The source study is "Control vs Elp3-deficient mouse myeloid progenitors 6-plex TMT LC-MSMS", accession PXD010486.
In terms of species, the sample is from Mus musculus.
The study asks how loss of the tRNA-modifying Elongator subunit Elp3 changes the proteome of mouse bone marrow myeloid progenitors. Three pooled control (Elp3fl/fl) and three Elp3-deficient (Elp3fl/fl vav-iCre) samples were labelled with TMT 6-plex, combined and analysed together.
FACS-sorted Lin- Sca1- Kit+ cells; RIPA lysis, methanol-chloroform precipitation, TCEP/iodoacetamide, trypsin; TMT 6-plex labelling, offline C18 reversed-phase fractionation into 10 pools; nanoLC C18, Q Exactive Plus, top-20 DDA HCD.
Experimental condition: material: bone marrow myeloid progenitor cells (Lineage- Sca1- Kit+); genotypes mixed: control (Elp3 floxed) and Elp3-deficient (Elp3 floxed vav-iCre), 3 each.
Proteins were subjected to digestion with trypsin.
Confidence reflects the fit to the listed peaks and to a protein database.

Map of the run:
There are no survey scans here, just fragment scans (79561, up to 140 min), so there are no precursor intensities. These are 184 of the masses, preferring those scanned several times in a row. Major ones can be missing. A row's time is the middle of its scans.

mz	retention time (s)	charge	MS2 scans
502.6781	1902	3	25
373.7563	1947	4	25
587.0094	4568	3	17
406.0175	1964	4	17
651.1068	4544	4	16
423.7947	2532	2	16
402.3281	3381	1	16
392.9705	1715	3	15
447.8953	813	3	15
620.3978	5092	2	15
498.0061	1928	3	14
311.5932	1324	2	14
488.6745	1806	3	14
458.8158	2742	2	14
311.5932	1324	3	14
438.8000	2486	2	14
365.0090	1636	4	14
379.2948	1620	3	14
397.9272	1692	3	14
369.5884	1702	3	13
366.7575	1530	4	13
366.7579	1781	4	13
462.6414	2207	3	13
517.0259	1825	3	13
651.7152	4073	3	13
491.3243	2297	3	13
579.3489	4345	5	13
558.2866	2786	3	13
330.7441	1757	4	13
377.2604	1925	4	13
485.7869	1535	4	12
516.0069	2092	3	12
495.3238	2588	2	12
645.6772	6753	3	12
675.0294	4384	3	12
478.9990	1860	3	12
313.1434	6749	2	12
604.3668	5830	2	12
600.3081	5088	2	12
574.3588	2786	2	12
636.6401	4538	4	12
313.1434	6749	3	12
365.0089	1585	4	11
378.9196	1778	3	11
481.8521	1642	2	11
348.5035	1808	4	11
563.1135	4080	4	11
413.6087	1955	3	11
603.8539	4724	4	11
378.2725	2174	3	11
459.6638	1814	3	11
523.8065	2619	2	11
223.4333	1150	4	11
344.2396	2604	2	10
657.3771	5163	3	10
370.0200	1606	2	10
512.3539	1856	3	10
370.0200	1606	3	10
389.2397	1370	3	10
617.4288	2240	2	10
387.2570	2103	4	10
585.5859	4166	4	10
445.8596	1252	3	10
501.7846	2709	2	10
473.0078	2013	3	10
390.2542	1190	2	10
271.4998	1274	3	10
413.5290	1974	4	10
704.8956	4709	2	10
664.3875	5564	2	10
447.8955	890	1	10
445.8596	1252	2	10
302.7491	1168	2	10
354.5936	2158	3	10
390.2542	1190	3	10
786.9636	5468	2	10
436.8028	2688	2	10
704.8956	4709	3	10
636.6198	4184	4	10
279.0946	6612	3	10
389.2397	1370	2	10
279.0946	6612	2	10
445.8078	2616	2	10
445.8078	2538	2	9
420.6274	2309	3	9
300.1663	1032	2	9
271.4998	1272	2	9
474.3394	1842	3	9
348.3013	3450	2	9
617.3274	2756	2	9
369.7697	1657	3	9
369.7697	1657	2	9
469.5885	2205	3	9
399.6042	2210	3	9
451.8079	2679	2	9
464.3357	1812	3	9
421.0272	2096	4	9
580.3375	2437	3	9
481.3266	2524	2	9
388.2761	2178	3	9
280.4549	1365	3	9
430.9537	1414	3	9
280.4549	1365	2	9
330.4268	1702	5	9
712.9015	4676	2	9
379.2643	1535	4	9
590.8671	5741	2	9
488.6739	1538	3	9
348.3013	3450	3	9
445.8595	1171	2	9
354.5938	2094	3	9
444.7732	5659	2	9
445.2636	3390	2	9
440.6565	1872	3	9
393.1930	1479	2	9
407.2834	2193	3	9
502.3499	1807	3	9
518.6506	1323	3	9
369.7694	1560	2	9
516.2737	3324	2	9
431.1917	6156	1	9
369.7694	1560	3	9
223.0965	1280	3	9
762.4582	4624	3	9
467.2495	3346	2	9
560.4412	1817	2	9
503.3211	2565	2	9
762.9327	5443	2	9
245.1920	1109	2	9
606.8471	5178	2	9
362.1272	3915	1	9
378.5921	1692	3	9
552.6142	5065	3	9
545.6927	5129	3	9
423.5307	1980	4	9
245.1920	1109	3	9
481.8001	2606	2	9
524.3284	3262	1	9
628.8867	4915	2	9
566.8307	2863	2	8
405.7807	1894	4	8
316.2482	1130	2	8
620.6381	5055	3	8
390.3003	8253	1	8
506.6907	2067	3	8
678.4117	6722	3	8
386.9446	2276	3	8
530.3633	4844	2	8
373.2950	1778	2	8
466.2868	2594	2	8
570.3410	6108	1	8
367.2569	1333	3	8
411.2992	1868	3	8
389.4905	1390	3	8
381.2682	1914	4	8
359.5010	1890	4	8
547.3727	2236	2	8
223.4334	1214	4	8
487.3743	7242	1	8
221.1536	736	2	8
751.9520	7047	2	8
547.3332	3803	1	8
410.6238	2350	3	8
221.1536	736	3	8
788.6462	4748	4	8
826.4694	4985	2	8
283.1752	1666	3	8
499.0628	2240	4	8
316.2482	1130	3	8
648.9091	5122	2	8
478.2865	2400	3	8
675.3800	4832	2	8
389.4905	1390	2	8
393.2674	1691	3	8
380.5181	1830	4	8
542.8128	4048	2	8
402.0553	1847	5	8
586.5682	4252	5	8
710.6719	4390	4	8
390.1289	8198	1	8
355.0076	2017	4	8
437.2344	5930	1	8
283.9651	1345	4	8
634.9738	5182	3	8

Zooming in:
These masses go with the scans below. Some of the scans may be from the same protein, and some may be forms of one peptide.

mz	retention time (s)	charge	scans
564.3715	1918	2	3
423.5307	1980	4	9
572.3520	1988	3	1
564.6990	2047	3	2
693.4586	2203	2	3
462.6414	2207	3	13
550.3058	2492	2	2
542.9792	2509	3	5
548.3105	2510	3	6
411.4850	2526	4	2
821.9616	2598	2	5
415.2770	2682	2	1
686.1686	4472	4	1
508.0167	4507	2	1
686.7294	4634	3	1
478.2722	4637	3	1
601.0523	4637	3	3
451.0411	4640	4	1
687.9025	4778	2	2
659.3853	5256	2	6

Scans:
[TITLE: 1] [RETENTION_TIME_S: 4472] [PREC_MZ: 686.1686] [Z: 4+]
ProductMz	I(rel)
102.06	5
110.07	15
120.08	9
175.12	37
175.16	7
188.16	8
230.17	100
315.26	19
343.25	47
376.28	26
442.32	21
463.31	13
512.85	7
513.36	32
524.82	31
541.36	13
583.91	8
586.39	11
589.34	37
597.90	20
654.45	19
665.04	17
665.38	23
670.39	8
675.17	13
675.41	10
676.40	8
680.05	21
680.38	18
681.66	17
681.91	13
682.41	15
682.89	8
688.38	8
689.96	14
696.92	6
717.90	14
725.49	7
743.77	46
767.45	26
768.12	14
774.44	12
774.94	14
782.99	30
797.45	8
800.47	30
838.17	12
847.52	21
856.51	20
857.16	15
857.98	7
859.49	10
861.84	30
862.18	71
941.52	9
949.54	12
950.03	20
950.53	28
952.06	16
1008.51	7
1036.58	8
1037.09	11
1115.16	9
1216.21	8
Candidates, best first:
1) (+229.16)-IVAPGK(+229.16)GILAADESTGSIAK(+229.16)R | 0.99
Fragment annotation:
175.12 y1 +R
524.82 y8++
589.34 y9++ +E
717.90 y12++ +AAD
774.44 y13++ +L
859.49 y15++ +GI
1115.16 y18++ +PGK(+229.16)
743.77 y18+++
767.45 y19+++ +A
800.47 y20+++ +V
343.25 b1 +(+229.16)-I
442.32 b2 +V
513.36 b3 +A
512.85 b6++ +PGK(+229.16)
541.36 b7++ +G
597.90 b8++ +I
654.45 b9++ +L
689.96 b10++ +A
725.49 b11++ +A
782.99 b12++ +D
847.52 b13++ +E
856.51 b20+++
586.39 y3-NH3
315.26 a1
681.66 prec-H2O++++
681.91 prec-NH3++++
102.06 imm(E)
230.17 tag ion
774.94 y13++ iso1

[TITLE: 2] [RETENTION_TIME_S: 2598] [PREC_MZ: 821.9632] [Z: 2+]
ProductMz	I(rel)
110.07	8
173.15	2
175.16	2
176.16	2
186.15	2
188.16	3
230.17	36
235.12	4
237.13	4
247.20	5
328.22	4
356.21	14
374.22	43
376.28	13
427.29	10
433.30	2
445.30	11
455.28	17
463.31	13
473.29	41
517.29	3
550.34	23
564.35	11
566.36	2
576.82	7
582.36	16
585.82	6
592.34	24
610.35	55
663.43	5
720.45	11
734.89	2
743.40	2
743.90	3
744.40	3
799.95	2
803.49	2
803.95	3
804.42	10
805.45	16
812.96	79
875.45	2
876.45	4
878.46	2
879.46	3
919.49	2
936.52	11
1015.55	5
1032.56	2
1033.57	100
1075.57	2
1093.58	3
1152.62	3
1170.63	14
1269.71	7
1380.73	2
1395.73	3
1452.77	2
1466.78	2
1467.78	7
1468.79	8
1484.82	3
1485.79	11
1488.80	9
Candidates, best first: unassigned

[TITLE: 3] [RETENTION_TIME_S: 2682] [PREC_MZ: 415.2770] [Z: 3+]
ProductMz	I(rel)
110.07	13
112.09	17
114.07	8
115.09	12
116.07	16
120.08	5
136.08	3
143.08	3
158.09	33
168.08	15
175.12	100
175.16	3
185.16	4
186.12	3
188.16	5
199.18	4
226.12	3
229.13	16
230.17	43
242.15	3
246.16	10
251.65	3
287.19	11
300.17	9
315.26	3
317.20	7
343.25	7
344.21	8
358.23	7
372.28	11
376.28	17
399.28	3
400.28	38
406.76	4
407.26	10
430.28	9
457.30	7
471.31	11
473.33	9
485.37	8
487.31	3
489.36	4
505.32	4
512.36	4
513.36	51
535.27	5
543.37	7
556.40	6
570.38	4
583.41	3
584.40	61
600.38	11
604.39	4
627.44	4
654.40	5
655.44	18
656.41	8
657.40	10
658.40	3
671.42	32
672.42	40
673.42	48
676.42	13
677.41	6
Candidates, best first:
1) (+229.16)-LLGANIRVR as its M+3 isotope | 0.95
Fragment annotation:
175.12 y1 +R
430.28 y3 +RV
543.37 y4 +I
657.40 y5 +N
343.25 b1 +(+229.16)-L
513.36 b3 +LG
584.40 b4 +A
158.09 y1-NH3
315.26 a1
485.37 a3
556.40 a4
242.15 internal LGA
112.09 imm(R-NH3)
230.17 tag ion

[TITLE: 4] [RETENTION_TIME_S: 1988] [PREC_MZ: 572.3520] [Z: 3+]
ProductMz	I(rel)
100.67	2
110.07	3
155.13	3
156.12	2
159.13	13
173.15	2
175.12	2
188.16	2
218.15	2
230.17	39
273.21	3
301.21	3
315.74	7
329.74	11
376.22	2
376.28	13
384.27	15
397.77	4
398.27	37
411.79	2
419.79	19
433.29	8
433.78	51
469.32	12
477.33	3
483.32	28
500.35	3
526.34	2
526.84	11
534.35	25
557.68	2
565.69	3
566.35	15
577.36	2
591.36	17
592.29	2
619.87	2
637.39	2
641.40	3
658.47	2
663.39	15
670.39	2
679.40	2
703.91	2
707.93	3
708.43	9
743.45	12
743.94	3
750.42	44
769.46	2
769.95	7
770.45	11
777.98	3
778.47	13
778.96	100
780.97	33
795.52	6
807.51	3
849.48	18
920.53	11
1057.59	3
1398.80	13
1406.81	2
Candidates, best first:
1) (+229.16)-AK(+229.16)HAVSEGTK(+229.16) | 0.99
Fragment annotation:
376.28 y1 +K(+229.16)
477.33 y2 +T
534.35 y3 +G
663.39 y4 +E
750.42 y5 +S
849.48 y6 +V
920.53 y7 +A
1057.59 y8 +H
707.93 y9++ +K(+229.16)
301.21 b1 +(+229.16)-A
658.47 b2 +K(+229.16)
329.74 b2++
795.52 b3 +H
398.27 b3++
433.78 b4++ +A
483.32 b5++ +V
526.84 b6++ +S
591.36 b7++ +E
619.87 b8++ +G
670.39 b9++ +T
273.21 a1
566.35 prec-H2O+++
110.07 imm(H)
230.17 tag ion

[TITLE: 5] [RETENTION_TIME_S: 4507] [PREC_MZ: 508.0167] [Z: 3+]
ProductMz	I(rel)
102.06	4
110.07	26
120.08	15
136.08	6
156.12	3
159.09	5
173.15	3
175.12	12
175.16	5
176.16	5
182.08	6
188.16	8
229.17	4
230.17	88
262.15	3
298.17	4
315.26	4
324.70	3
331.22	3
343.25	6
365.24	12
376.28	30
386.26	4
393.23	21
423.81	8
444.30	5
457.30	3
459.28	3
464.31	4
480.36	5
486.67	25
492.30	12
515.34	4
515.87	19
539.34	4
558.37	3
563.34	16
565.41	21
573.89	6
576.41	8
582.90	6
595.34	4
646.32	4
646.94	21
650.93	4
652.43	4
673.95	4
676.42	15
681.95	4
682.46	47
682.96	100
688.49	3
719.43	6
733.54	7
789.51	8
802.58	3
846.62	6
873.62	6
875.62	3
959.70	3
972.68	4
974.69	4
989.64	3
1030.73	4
Candidates, best first:
1) (+229.16)-YVALLK(+229.16)K(+229.16) | 0.99
Fragment annotation:
376.28 y1 +K(+229.16)
733.54 y2 +K(+229.16)
846.62 y3 +L
423.81 y3++
959.70 y4 +L
1030.73 y5 +A
515.87 y5++
565.41 y6++ +V
393.23 b1 +(+229.16)-Y
492.30 b2 +V
563.34 b3 +A
676.42 b4 +L
789.51 b5 +L
573.89 b6++ +K(+229.16)
365.24 a1
464.31 a2
136.08 imm(Y)
230.17 tag ion

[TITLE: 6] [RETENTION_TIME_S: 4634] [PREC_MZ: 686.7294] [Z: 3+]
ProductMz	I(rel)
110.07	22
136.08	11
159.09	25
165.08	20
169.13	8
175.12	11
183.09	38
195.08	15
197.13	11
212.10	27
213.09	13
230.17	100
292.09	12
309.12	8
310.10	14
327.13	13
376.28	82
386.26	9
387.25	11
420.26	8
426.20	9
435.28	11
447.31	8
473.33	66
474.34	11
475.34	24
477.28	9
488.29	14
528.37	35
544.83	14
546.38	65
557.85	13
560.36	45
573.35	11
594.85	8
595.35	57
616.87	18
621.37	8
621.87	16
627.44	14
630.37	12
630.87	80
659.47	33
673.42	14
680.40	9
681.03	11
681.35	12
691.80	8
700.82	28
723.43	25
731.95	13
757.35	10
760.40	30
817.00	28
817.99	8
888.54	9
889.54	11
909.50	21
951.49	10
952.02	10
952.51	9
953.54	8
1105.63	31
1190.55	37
Candidates, best first:
1) NPDVGLK(+229.16)PVWYSPK(+229.16) | 0.99
Fragment annotation:
376.28 y1 +K(+229.16)
473.33 y2 +P
560.36 y3 +S
723.43 y4 +Y
909.50 y5 +W
1105.63 y7 +PV
731.95 y8++ +K(+229.16)
817.00 y10++ +GL
212.10 b2 +NP
327.13 b3 +D
426.20 b4 +V
477.28 b7++ +GLK(+229.16)
195.08 b2-NH3
309.12 b3-H2O
310.10 b3-NH3
528.37 internal GLK(+229.16)
627.44 internal VGLK(+229.16)
136.08 imm(Y)
159.09 imm(W)
230.17 tag ion

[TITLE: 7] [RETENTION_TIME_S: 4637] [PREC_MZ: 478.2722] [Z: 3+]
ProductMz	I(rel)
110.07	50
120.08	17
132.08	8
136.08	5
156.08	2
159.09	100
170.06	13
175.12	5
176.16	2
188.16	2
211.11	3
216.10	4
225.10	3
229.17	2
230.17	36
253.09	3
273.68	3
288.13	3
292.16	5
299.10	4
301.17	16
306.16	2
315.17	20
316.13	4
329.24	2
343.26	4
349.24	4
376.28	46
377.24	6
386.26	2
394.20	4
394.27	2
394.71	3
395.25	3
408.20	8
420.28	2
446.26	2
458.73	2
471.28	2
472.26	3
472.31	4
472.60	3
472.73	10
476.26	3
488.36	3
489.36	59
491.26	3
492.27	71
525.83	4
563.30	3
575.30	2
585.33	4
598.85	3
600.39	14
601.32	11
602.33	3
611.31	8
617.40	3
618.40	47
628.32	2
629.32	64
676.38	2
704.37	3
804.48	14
Candidates, best first:
1) (+229.16)-FN(+0.98)HWELK(+229.16) | 0.99
Fragment annotation:
376.28 y1 +K(+229.16)
489.36 y2 +L
618.40 y3 +E
804.48 y4 +W
471.28 y5++ +H
377.24 b1 +(+229.16)-F
492.27 b2 +N(+0.98)
629.32 b3 +H
315.17 b3++
408.20 b4++ +W
472.73 b5++ +E
600.39 y3-H2O
611.31 b3-H2O
306.16 b3-H2O++
349.24 a1
253.09 internal N(+0.98)H
288.13 internal WE-CO
316.13 internal WE
110.07 imm(H)
120.08 imm(F)
159.09 imm(W)
230.17 tag ion

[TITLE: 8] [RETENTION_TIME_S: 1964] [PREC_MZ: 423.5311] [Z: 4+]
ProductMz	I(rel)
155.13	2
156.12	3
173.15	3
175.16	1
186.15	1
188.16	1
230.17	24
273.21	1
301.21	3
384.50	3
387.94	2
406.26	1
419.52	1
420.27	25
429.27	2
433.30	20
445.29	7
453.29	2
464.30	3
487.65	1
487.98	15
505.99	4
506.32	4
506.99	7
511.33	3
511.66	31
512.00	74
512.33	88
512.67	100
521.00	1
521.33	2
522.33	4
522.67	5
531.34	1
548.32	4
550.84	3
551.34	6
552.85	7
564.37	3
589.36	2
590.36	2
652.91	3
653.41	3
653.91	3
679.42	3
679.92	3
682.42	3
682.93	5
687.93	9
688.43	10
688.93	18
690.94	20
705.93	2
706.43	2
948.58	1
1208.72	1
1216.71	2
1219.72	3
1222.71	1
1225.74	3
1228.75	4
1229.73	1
Candidates, best first:
1) (+229.16)-AQK(+229.16)K(+229.16)DGK(+229.16) | 0.90
Fragment annotation:
433.30 y2 +GK(+229.16)
548.32 y3 +D
453.29 y4++ +K(+229.16)
464.30 y6+++ +QK(+229.16)
301.21 b1 +(+229.16)-A
429.27 b2 +Q
420.27 b5+++ +K(+229.16)K(+229.16)D
273.21 a1
564.37 prec+++
230.17 tag ion

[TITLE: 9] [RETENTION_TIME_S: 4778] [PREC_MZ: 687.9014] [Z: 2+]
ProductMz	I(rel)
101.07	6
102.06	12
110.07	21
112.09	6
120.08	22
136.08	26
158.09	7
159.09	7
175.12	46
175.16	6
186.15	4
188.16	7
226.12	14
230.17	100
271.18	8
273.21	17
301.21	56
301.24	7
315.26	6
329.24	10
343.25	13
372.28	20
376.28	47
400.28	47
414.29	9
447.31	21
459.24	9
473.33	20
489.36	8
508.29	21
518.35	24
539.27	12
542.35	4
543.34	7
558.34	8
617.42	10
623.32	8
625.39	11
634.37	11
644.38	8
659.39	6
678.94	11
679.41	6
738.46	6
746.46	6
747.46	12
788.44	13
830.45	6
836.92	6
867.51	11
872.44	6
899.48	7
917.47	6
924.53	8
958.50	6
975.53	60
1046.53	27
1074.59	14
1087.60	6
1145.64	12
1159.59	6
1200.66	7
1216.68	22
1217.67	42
Candidates, best first:
1) (+229.16)-AVPQLQ(+0.98)GYLR | 0.99
Fragment annotation:
175.12 y1 +R
508.29 y4 +GYL
975.53 y8
1074.59 y9 +V
301.21 b1 +(+229.16)-A
400.28 b2 +V
625.39 b4 +PQ
738.46 b5 +L
867.51 b6 +Q(+0.98)
924.53 b7 +G
1087.60 b8 +Y
158.09 y1-NH3
271.18 y2-NH3
958.50 y8-NH3
273.21 a1
372.28 a2
101.07 imm(Q)
112.09 imm(R-NH3)
136.08 imm(Y)
230.17 tag ion

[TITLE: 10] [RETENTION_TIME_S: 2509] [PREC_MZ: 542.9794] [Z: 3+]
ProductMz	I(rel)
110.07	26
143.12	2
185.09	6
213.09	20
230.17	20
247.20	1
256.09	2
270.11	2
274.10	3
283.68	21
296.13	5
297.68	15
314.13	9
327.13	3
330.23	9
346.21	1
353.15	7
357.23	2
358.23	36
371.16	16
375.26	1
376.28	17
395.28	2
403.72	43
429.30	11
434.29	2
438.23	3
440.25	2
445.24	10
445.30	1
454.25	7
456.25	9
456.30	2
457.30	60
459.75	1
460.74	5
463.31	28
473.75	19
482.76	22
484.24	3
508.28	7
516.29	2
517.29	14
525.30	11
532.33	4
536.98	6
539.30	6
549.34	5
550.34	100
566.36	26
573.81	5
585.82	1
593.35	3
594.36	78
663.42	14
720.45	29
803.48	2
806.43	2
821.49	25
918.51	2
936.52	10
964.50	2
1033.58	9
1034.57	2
Candidates, best first:
1) (+229.16)-QVHPDTGISSK(+229.16) | 0.99
Fragment annotation:
376.28 y1 +K(+229.16)
463.31 y2 +S
550.34 y3 +S
663.42 y4 +I
720.45 y5 +G
821.49 y6 +T
936.52 y7 +D
1033.58 y8 +P
517.29 y8++
585.82 y9++ +H
358.23 b1 +(+229.16)-Q
457.30 b2 +V
594.36 b3 +H
297.68 b3++
346.21 b4++ +P
806.43 b5 +D
403.72 b5++
454.25 b6++ +T
964.50 b7 +G
482.76 b7++
539.30 b8++ +I
445.30 y2-H2O
532.33 y3-H2O
803.48 y6-H2O
918.51 y7-H2O
508.28 y8-H2O++
445.24 b6-H2O++
473.75 b7-H2O++
573.81 b9-H2O++
330.23 a1
429.30 a2
566.36 a3
536.98 prec-H2O+++
185.09 internal PD-CO
213.09 internal PD
256.09 internal DTG-H2O
274.10 internal DTG
296.13 internal PDT-H2O
314.13 internal PDT
371.16 internal PDTG
484.24 internal PDTGI
110.07 imm(H)
230.17 tag ion

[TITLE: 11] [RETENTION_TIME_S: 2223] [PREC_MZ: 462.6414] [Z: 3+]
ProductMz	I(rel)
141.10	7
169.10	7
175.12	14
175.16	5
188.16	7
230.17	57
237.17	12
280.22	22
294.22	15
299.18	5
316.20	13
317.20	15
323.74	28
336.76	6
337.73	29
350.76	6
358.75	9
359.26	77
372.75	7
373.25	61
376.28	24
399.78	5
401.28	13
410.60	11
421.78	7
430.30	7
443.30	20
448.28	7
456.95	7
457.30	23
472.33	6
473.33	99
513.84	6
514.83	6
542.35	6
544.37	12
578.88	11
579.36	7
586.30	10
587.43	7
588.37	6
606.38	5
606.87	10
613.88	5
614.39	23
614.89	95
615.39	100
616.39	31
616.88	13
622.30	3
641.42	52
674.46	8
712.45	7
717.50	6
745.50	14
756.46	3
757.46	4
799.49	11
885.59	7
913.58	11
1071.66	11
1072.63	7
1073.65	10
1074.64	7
Candidates, best first:
1) (+229.16)-K(+229.16)SAPAPK(+229.16) | 0.99
Fragment annotation:
376.28 y1 +K(+229.16)
473.33 y2 +P
237.17 y2++
544.37 y3 +A
641.42 y4 +P
712.45 y5 +A
799.49 y6 +S
587.43 b1 +(+229.16)-K(+229.16)
294.22 b1++
674.46 b2 +S
337.73 b2++
745.50 b3 +A
373.25 b3++
421.78 b4++ +P
913.58 b5 +A
457.30 b5++
717.50 a3
885.59 a5
141.10 internal AP-CO
169.10 internal AP
230.17 tag ion

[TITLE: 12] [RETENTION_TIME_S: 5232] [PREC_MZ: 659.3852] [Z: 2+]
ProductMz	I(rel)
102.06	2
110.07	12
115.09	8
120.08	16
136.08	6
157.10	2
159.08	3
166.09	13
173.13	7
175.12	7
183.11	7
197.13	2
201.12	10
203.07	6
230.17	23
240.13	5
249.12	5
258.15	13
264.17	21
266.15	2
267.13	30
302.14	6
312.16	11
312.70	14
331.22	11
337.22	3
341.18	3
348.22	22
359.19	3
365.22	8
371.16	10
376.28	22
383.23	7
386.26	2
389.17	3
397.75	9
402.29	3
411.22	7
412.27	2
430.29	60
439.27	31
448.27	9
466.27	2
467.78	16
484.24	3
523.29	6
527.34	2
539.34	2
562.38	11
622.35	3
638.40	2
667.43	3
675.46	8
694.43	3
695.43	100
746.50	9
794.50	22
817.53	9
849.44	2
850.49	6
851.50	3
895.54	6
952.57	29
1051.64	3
Candidates, best first:
1) (+229.16)-TVPPAVTGVTF | 0.99
Fragment annotation:
166.09 y1 +F
267.13 y2 +T
331.22 b1 +(+229.16)-T
430.29 b2 +V
527.34 b3 +P
695.43 b5 +PA
794.50 b6 +V
895.54 b7 +T
952.57 b8 +G
1051.64 b9 +V
249.12 y2-H2O
412.27 b2-H2O
402.29 a2
667.43 a5
157.10 internal GV
159.08 internal TG
173.13 internal VT-CO
183.11 internal VT-H2O
197.13 internal VP
201.12 internal VT
240.13 internal VTG-H2O
258.15 internal VTG
266.15 internal PPA
359.19 internal TGVT
365.22 internal VPPA
466.27 internal PPAVT
523.29 internal PPAVTG
120.08 imm(F)
230.17 tag ion

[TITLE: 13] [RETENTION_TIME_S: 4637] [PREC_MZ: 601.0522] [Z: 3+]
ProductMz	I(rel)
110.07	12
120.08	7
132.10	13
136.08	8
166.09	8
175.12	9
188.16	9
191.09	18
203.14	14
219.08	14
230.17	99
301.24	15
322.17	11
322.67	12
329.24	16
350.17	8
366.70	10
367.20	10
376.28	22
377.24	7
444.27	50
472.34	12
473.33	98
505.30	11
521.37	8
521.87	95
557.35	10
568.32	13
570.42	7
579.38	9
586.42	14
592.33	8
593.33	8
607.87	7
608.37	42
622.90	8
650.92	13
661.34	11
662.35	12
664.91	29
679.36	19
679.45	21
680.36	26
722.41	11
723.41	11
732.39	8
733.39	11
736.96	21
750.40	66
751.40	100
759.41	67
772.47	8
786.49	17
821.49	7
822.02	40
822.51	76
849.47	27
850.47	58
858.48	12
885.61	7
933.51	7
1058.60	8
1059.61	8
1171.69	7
Candidates, best first:
1) (+229.16)-VDISDVK(+229.16)IPK(+229.16) | 0.99
Fragment annotation:
376.28 y1 +K(+229.16)
473.33 y2 +P
586.42 y3 +I
472.34 y4++ +K(+229.16)
521.87 y5++ +V
579.38 y6++ +D
622.90 y7++ +S
679.45 y8++ +I
736.96 y9++ +D
329.24 b1 +(+229.16)-V
444.27 b2 +D
557.35 b3 +I
759.41 b5 +SD
858.48 b6 +V
608.37 b7++ +K(+229.16)
664.91 b8++ +I
301.24 a1
570.42 internal VK(+229.16)I
230.17 tag ion

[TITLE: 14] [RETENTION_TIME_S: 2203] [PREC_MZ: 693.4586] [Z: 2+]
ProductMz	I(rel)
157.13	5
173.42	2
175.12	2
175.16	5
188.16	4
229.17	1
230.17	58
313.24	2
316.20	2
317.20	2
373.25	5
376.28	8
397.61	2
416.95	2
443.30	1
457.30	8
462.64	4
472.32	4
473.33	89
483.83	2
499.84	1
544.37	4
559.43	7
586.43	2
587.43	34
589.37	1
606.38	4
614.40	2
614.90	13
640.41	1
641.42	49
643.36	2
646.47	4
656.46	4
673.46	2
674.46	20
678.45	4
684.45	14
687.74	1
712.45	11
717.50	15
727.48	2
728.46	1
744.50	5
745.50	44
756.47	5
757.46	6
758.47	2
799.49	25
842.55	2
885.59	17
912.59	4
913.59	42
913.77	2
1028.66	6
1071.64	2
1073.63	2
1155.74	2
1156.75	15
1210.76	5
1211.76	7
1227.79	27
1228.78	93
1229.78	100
Same neutral mass as scan 11, at another charge and at about the same time. Recurring here: scan 11's b5, b5++, y1, y2, y3, y4, y5 and y6.
Candidates, best first:
1) (+229.16)-K(+229.16)SAPAPK(+229.16) | 0.99
Fragment annotation:
376.28 y1 +K(+229.16)
473.33 y2 +P
544.37 y3 +A
641.42 y4 +P
712.45 y5 +A
799.49 y6 +S
587.43 b1 +(+229.16)-K(+229.16)
674.46 b2 +S
745.50 b3 +A
842.55 b4 +P
913.59 b5 +A
457.30 b5++
727.48 b3-H2O
728.46 b3-NH3
559.43 a1
646.47 a2
717.50 a3
885.59 a5
684.45 prec-H2O++
230.17 tag ion

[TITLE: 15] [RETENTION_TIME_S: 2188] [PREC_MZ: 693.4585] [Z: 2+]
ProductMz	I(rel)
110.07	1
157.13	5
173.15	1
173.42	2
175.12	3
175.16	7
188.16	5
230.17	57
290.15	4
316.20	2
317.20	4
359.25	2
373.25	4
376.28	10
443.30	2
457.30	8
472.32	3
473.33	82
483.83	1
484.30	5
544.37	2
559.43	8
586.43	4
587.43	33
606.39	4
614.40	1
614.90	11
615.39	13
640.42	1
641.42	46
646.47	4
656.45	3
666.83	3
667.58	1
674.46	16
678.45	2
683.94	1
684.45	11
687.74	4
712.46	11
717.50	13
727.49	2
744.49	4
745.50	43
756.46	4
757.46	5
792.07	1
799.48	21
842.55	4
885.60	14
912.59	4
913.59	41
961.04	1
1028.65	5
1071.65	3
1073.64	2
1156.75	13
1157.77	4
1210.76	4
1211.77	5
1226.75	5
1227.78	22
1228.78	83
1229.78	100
Same neutral mass as scan 11, at another charge. The peaks in common include that scan's b5, b5++, y1, y2, y3, y4, y5 and y6.
Candidates, best first:
1) (+229.16)-K(+229.16)SAPAPK(+229.16) | 0.99
Fragment annotation:
376.28 y1 +K(+229.16)
473.33 y2 +P
544.37 y3 +A
641.42 y4 +P
712.46 y5 +A
799.48 y6 +S
587.43 b1 +(+229.16)-K(+229.16)
674.46 b2 +S
745.50 b3 +A
842.55 b4 +P
913.59 b5 +A
457.30 b5++
656.45 b2-H2O
727.49 b3-H2O
559.43 a1
646.47 a2
717.50 a3
885.60 a5
684.45 prec-H2O++
230.17 tag ion

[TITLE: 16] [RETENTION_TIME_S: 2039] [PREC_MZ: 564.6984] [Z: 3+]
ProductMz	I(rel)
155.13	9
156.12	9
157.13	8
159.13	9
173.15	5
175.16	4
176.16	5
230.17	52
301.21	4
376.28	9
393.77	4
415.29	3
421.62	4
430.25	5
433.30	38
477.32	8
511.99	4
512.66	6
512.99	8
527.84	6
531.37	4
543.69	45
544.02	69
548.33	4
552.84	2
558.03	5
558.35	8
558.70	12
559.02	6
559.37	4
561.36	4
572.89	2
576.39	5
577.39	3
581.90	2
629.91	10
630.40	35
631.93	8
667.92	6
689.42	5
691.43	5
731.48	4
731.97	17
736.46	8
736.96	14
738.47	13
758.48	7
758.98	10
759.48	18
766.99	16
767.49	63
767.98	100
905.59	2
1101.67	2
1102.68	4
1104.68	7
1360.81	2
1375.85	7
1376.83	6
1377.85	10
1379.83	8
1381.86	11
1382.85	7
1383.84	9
Against scan 8, this peptide measures about 0.98 Da heavier. Recurring here: that scan's b1, y2 and y3. Moved by the same mass: scan 8's b2 to 430.25.
Candidates, best first:
1) (+229.16)-AQ(+0.98)K(+229.16)K(+229.16)DGK(+229.16) | 0.99
Fragment annotation:
376.28 y1 +K(+229.16)
433.30 y2 +G
548.33 y3 +D
905.59 y4 +K(+229.16)
631.93 y5++ +K(+229.16)
421.62 y5+++
301.21 b1 +(+229.16)-A
430.25 b2 +Q(+0.98)
572.89 b4++ +K(+229.16)K(+229.16)
630.40 b5++ +D
415.29 y2-H2O
558.70 prec-H2O+++
559.02 prec-NH3+++
230.17 tag ion

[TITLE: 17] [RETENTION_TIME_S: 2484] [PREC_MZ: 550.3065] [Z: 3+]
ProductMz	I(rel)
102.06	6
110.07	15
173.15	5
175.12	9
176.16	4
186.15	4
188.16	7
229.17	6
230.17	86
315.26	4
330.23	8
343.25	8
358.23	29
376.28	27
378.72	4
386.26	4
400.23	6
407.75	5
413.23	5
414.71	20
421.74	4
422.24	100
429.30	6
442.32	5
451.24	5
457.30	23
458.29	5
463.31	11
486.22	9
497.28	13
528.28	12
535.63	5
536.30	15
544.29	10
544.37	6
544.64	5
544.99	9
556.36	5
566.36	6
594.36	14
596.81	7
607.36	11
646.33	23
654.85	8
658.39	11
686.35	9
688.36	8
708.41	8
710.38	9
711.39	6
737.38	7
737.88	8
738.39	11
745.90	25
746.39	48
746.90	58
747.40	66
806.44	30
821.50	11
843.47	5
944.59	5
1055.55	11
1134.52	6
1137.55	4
Compared with scan 10, this peptide measures about 21.98 Da heavier. The peaks in common include scan 10's b1, b2, b3, y1, y2 and y6. Moved by the same mass, divided by the ion's charge: scan 10's b5++ to 414.71, y8 to 1055.55, y8++ to 528.28, y9++ to 596.81.
Candidates, best first:
1) (+229.16)-QVHPDTGISSK(+229.16), carrying a sodium ion in place of a proton (+21.982 Da) at an undetermined site | 0.90
Fragment annotation:
376.28 y1 +K(+229.16)
463.31 y2 +S
821.50 y6
1055.55 y8 +PD(+21.98)
528.28 y8++
596.81 y9++ +H
358.23 b1 +(+229.16)-Q
457.30 b2 +V
594.36 b3 +H
414.71 b5++ +PD(+21.98)
330.23 a1
429.30 a2
566.36 a3
110.07 imm(H)
230.17 tag ion

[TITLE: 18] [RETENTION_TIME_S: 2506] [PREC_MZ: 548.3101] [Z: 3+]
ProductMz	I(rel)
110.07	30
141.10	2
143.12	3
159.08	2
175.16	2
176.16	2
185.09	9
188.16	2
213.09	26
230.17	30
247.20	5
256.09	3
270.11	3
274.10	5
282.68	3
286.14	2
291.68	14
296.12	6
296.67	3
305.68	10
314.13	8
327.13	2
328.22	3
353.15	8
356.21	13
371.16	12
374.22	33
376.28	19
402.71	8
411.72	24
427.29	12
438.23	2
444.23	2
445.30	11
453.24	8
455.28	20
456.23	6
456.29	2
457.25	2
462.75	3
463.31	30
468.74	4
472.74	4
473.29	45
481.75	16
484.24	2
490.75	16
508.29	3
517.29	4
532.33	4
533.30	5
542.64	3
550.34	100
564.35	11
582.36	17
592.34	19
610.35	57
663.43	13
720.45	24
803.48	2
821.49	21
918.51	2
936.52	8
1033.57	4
Candidates, best first: not identified

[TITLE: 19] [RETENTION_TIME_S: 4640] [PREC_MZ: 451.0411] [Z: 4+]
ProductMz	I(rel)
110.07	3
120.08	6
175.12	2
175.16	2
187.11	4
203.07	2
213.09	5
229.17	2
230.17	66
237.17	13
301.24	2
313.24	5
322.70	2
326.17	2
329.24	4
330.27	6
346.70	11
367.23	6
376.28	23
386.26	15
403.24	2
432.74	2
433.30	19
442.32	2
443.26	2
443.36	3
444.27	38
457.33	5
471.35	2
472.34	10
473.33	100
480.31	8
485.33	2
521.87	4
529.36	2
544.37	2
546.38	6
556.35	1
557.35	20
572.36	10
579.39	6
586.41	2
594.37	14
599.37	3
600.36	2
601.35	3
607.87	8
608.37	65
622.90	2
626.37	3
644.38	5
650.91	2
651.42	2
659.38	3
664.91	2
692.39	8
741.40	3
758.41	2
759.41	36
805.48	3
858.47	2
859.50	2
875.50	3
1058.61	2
The same neutral mass as scan 13, at another charge and at about the same time. Recurring here: scan 13's b8++, y1, y2, y3, y4++, y5++, y6++ and y7++.
Candidates, best first:
1) (+229.16)-VDISDVK(+229.16)IPK(+229.16) | 0.99
Fragment annotation:
376.28 y1 +K(+229.16)
473.33 y2 +P
237.17 y2++
586.41 y3 +I
472.34 y4++ +K(+229.16)
521.87 y5++ +V
579.39 y6++ +D
622.90 y7++ +S
329.24 b1 +(+229.16)-V
444.27 b2 +D
557.35 b3 +I
644.38 b4 +S
759.41 b5 +D
858.47 b6 +V
608.37 b7++ +K(+229.16)
664.91 b8++ +I
626.37 b4-H2O
741.40 b5-H2O
599.37 b7-H2O++
301.24 a1
529.36 a3
203.07 internal SD
443.36 internal K(+229.16)I-CO
457.33 internal VK(+229.16)
471.35 internal K(+229.16)I
572.36 internal DVK(+229.16)
230.17 tag ion

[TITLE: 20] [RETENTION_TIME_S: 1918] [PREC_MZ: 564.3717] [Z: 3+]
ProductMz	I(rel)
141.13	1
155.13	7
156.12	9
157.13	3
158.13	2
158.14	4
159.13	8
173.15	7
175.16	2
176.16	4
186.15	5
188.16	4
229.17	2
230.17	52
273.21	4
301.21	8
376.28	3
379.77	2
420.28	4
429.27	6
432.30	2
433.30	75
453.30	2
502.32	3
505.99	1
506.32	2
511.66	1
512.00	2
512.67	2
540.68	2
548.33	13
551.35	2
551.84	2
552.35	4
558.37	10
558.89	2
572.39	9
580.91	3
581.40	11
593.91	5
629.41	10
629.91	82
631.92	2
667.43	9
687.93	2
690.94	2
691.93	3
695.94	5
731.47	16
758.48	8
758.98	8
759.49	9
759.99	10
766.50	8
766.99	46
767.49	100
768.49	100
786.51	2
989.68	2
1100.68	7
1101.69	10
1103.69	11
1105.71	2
Same neutral mass as scan 8, in a different charge state. The peaks in common include that scan's b1, b2, y2, y3 and y4++.
Candidates, best first:
1) (+229.16)-AQK(+229.16)K(+229.16)DGK(+229.16) | 0.99
Fragment annotation:
376.28 y1 +K(+229.16)
433.30 y2 +G
548.33 y3 +D
453.30 y4++ +K(+229.16)
631.92 y5++ +K(+229.16)
695.94 y6++ +Q
301.21 b1 +(+229.16)-A
429.27 b2 +Q
786.51 b3 +K(+229.16)
572.39 b4++ +K(+229.16)
629.91 b5++ +D
273.21 a1
558.37 prec-H2O+++
230.17 tag ion

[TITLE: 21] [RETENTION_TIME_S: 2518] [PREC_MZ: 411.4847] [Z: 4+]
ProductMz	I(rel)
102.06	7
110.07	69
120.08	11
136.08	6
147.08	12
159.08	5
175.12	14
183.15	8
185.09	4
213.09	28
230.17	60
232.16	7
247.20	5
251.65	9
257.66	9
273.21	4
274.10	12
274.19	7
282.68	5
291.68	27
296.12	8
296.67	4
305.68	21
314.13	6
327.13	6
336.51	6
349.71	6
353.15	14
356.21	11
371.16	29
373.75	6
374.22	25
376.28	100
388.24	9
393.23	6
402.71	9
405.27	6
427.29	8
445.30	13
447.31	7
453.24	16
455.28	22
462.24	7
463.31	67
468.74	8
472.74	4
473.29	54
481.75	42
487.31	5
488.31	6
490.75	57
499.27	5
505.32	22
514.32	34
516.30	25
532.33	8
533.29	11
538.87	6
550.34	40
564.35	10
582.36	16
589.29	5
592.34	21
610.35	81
Candidates, best first: unknown

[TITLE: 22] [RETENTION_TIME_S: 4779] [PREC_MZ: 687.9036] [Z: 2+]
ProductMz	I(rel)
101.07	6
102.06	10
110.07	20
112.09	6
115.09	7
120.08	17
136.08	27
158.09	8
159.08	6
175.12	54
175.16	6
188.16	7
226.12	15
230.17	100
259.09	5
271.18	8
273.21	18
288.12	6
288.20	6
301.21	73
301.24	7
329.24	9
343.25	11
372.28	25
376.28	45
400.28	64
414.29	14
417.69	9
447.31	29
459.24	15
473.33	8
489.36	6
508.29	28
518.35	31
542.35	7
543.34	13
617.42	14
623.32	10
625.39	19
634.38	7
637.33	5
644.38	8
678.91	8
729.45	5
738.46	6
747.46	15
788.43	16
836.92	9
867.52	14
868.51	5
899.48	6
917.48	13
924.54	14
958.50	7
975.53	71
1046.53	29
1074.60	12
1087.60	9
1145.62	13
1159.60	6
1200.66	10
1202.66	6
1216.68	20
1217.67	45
The same precursor as scan 9 and at about the same time. Recurring here: that scan's b4, b6, b7, b8, y1, y4, y8 and y9.
Candidates, best first:
1) (+229.16)-AVPQLQ(+0.98)GYLR | 0.99
Fragment annotation:
175.12 y1 +R
288.20 y2 +L
508.29 y4 +GY
637.33 y5 +Q(+0.98)
975.53 y8 +PQL
1074.60 y9 +V
301.21 b1 +(+229.16)-A
400.28 b2 +V
625.39 b4 +PQ
867.52 b6 +LQ(+0.98)
924.54 b7 +G
1087.60 b8 +Y
158.09 y1-NH3
271.18 y2-NH3
958.50 y8-NH3
273.21 a1
372.28 a2
226.12 internal PQ
101.07 imm(Q)
112.09 imm(R-NH3)
136.08 imm(Y)
230.17 tag ion

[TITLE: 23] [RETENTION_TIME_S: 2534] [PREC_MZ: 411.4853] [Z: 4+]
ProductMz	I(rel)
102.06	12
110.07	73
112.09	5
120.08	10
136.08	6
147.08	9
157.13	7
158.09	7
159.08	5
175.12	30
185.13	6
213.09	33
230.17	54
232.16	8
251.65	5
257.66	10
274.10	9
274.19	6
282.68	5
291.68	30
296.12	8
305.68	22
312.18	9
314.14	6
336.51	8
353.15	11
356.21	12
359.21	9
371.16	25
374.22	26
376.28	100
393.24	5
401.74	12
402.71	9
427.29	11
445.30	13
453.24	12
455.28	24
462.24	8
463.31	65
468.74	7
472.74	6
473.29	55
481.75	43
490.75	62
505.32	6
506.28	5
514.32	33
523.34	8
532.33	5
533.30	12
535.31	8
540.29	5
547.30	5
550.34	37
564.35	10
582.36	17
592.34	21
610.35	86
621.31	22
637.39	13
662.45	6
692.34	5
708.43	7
Candidates, best first: unknown

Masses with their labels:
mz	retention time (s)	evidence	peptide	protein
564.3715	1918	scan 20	(+229.16)-AQK(+229.16)K(+229.16)DGK(+229.16)	H2bc4 (or a close relative)
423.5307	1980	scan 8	(+229.16)-AQK(+229.16)K(+229.16)DGK(+229.16)	H2bc4 (or a close relative)
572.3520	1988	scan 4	(+229.16)-AK(+229.16)HAVSEGTK(+229.16)	H2bc4 (or a close relative)
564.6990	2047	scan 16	(+229.16)-AQ(+0.98)K(+229.16)K(+229.16)DGK(+229.16)	H2bc4 (or a close relative)
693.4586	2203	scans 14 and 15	(+229.16)-K(+229.16)SAPAPK(+229.16)	H2bc4 (or a close relative)
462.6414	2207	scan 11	(+229.16)-K(+229.16)SAPAPK(+229.16)	H2bc4 (or a close relative)
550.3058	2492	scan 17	(+229.16)-QVHPDTGISSK(+229.16) + a sodium ion in place of a proton (+21.982 Da) (site open)	H2bc4 (or a close relative)
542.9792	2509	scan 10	(+229.16)-QVHPDTGISSK(+229.16)	H2bc4 (or a close relative)
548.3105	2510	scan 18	no label	-
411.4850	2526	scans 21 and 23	no label	-
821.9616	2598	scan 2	no label	-
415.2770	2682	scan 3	(+229.16)-LLGANIRVR as its M+3 isotope	Eprs1
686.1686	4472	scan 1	(+229.16)-IVAPGK(+229.16)GILAADESTGSIAK(+229.16)R	Aldoa
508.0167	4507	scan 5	(+229.16)-YVALLK(+229.16)K(+229.16)	Eprs1
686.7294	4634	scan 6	NPDVGLK(+229.16)PVWYSPK(+229.16)	Eprs1
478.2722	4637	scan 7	(+229.16)-FN(+0.98)HWELK(+229.16)	Eprs1
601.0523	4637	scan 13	(+229.16)-VDISDVK(+229.16)IPK(+229.16)	Rpl6
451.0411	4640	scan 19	(+229.16)-VDISDVK(+229.16)IPK(+229.16)	Rpl6
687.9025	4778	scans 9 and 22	(+229.16)-AVPQLQ(+0.98)GYLR	Rpl6
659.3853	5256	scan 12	(+229.16)-TVPPAVTGVTF	Aldoa

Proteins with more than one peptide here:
- Scans 1 and 12: 2 peptides of Fructose-bisphosphate aldolase A (Aldoa, P05064). These scans cover residues 23-43 and 260-270 of its 364 residues.
- Scans 3, 5, 6 and 7: 4 peptides of Bifunctional glutamate/proline--tRNA ligase (Eprs1, Q8CGC7). These scans cover residues 507-513, 536-549, 1334-1342 and 1355-1361 of its 1512 residues.
- Scans 4, 8, 10, 11, 14, 15, 16, 17 and 20: 4 peptides of Histone H2B type 1-C/E/G (H2bc4, Q6ZWY9). These scans cover residues 6-12, 22-28, 48-58 and 108-117 of its 126 residues. Each could also come from a close relative.
- Scans 9, 13, 19 and 22: 2 peptides of Large ribosomal subunit protein eL6 (Rpl6, P47911). These scans cover residues 209-218 and 271-280 of its 296 residues.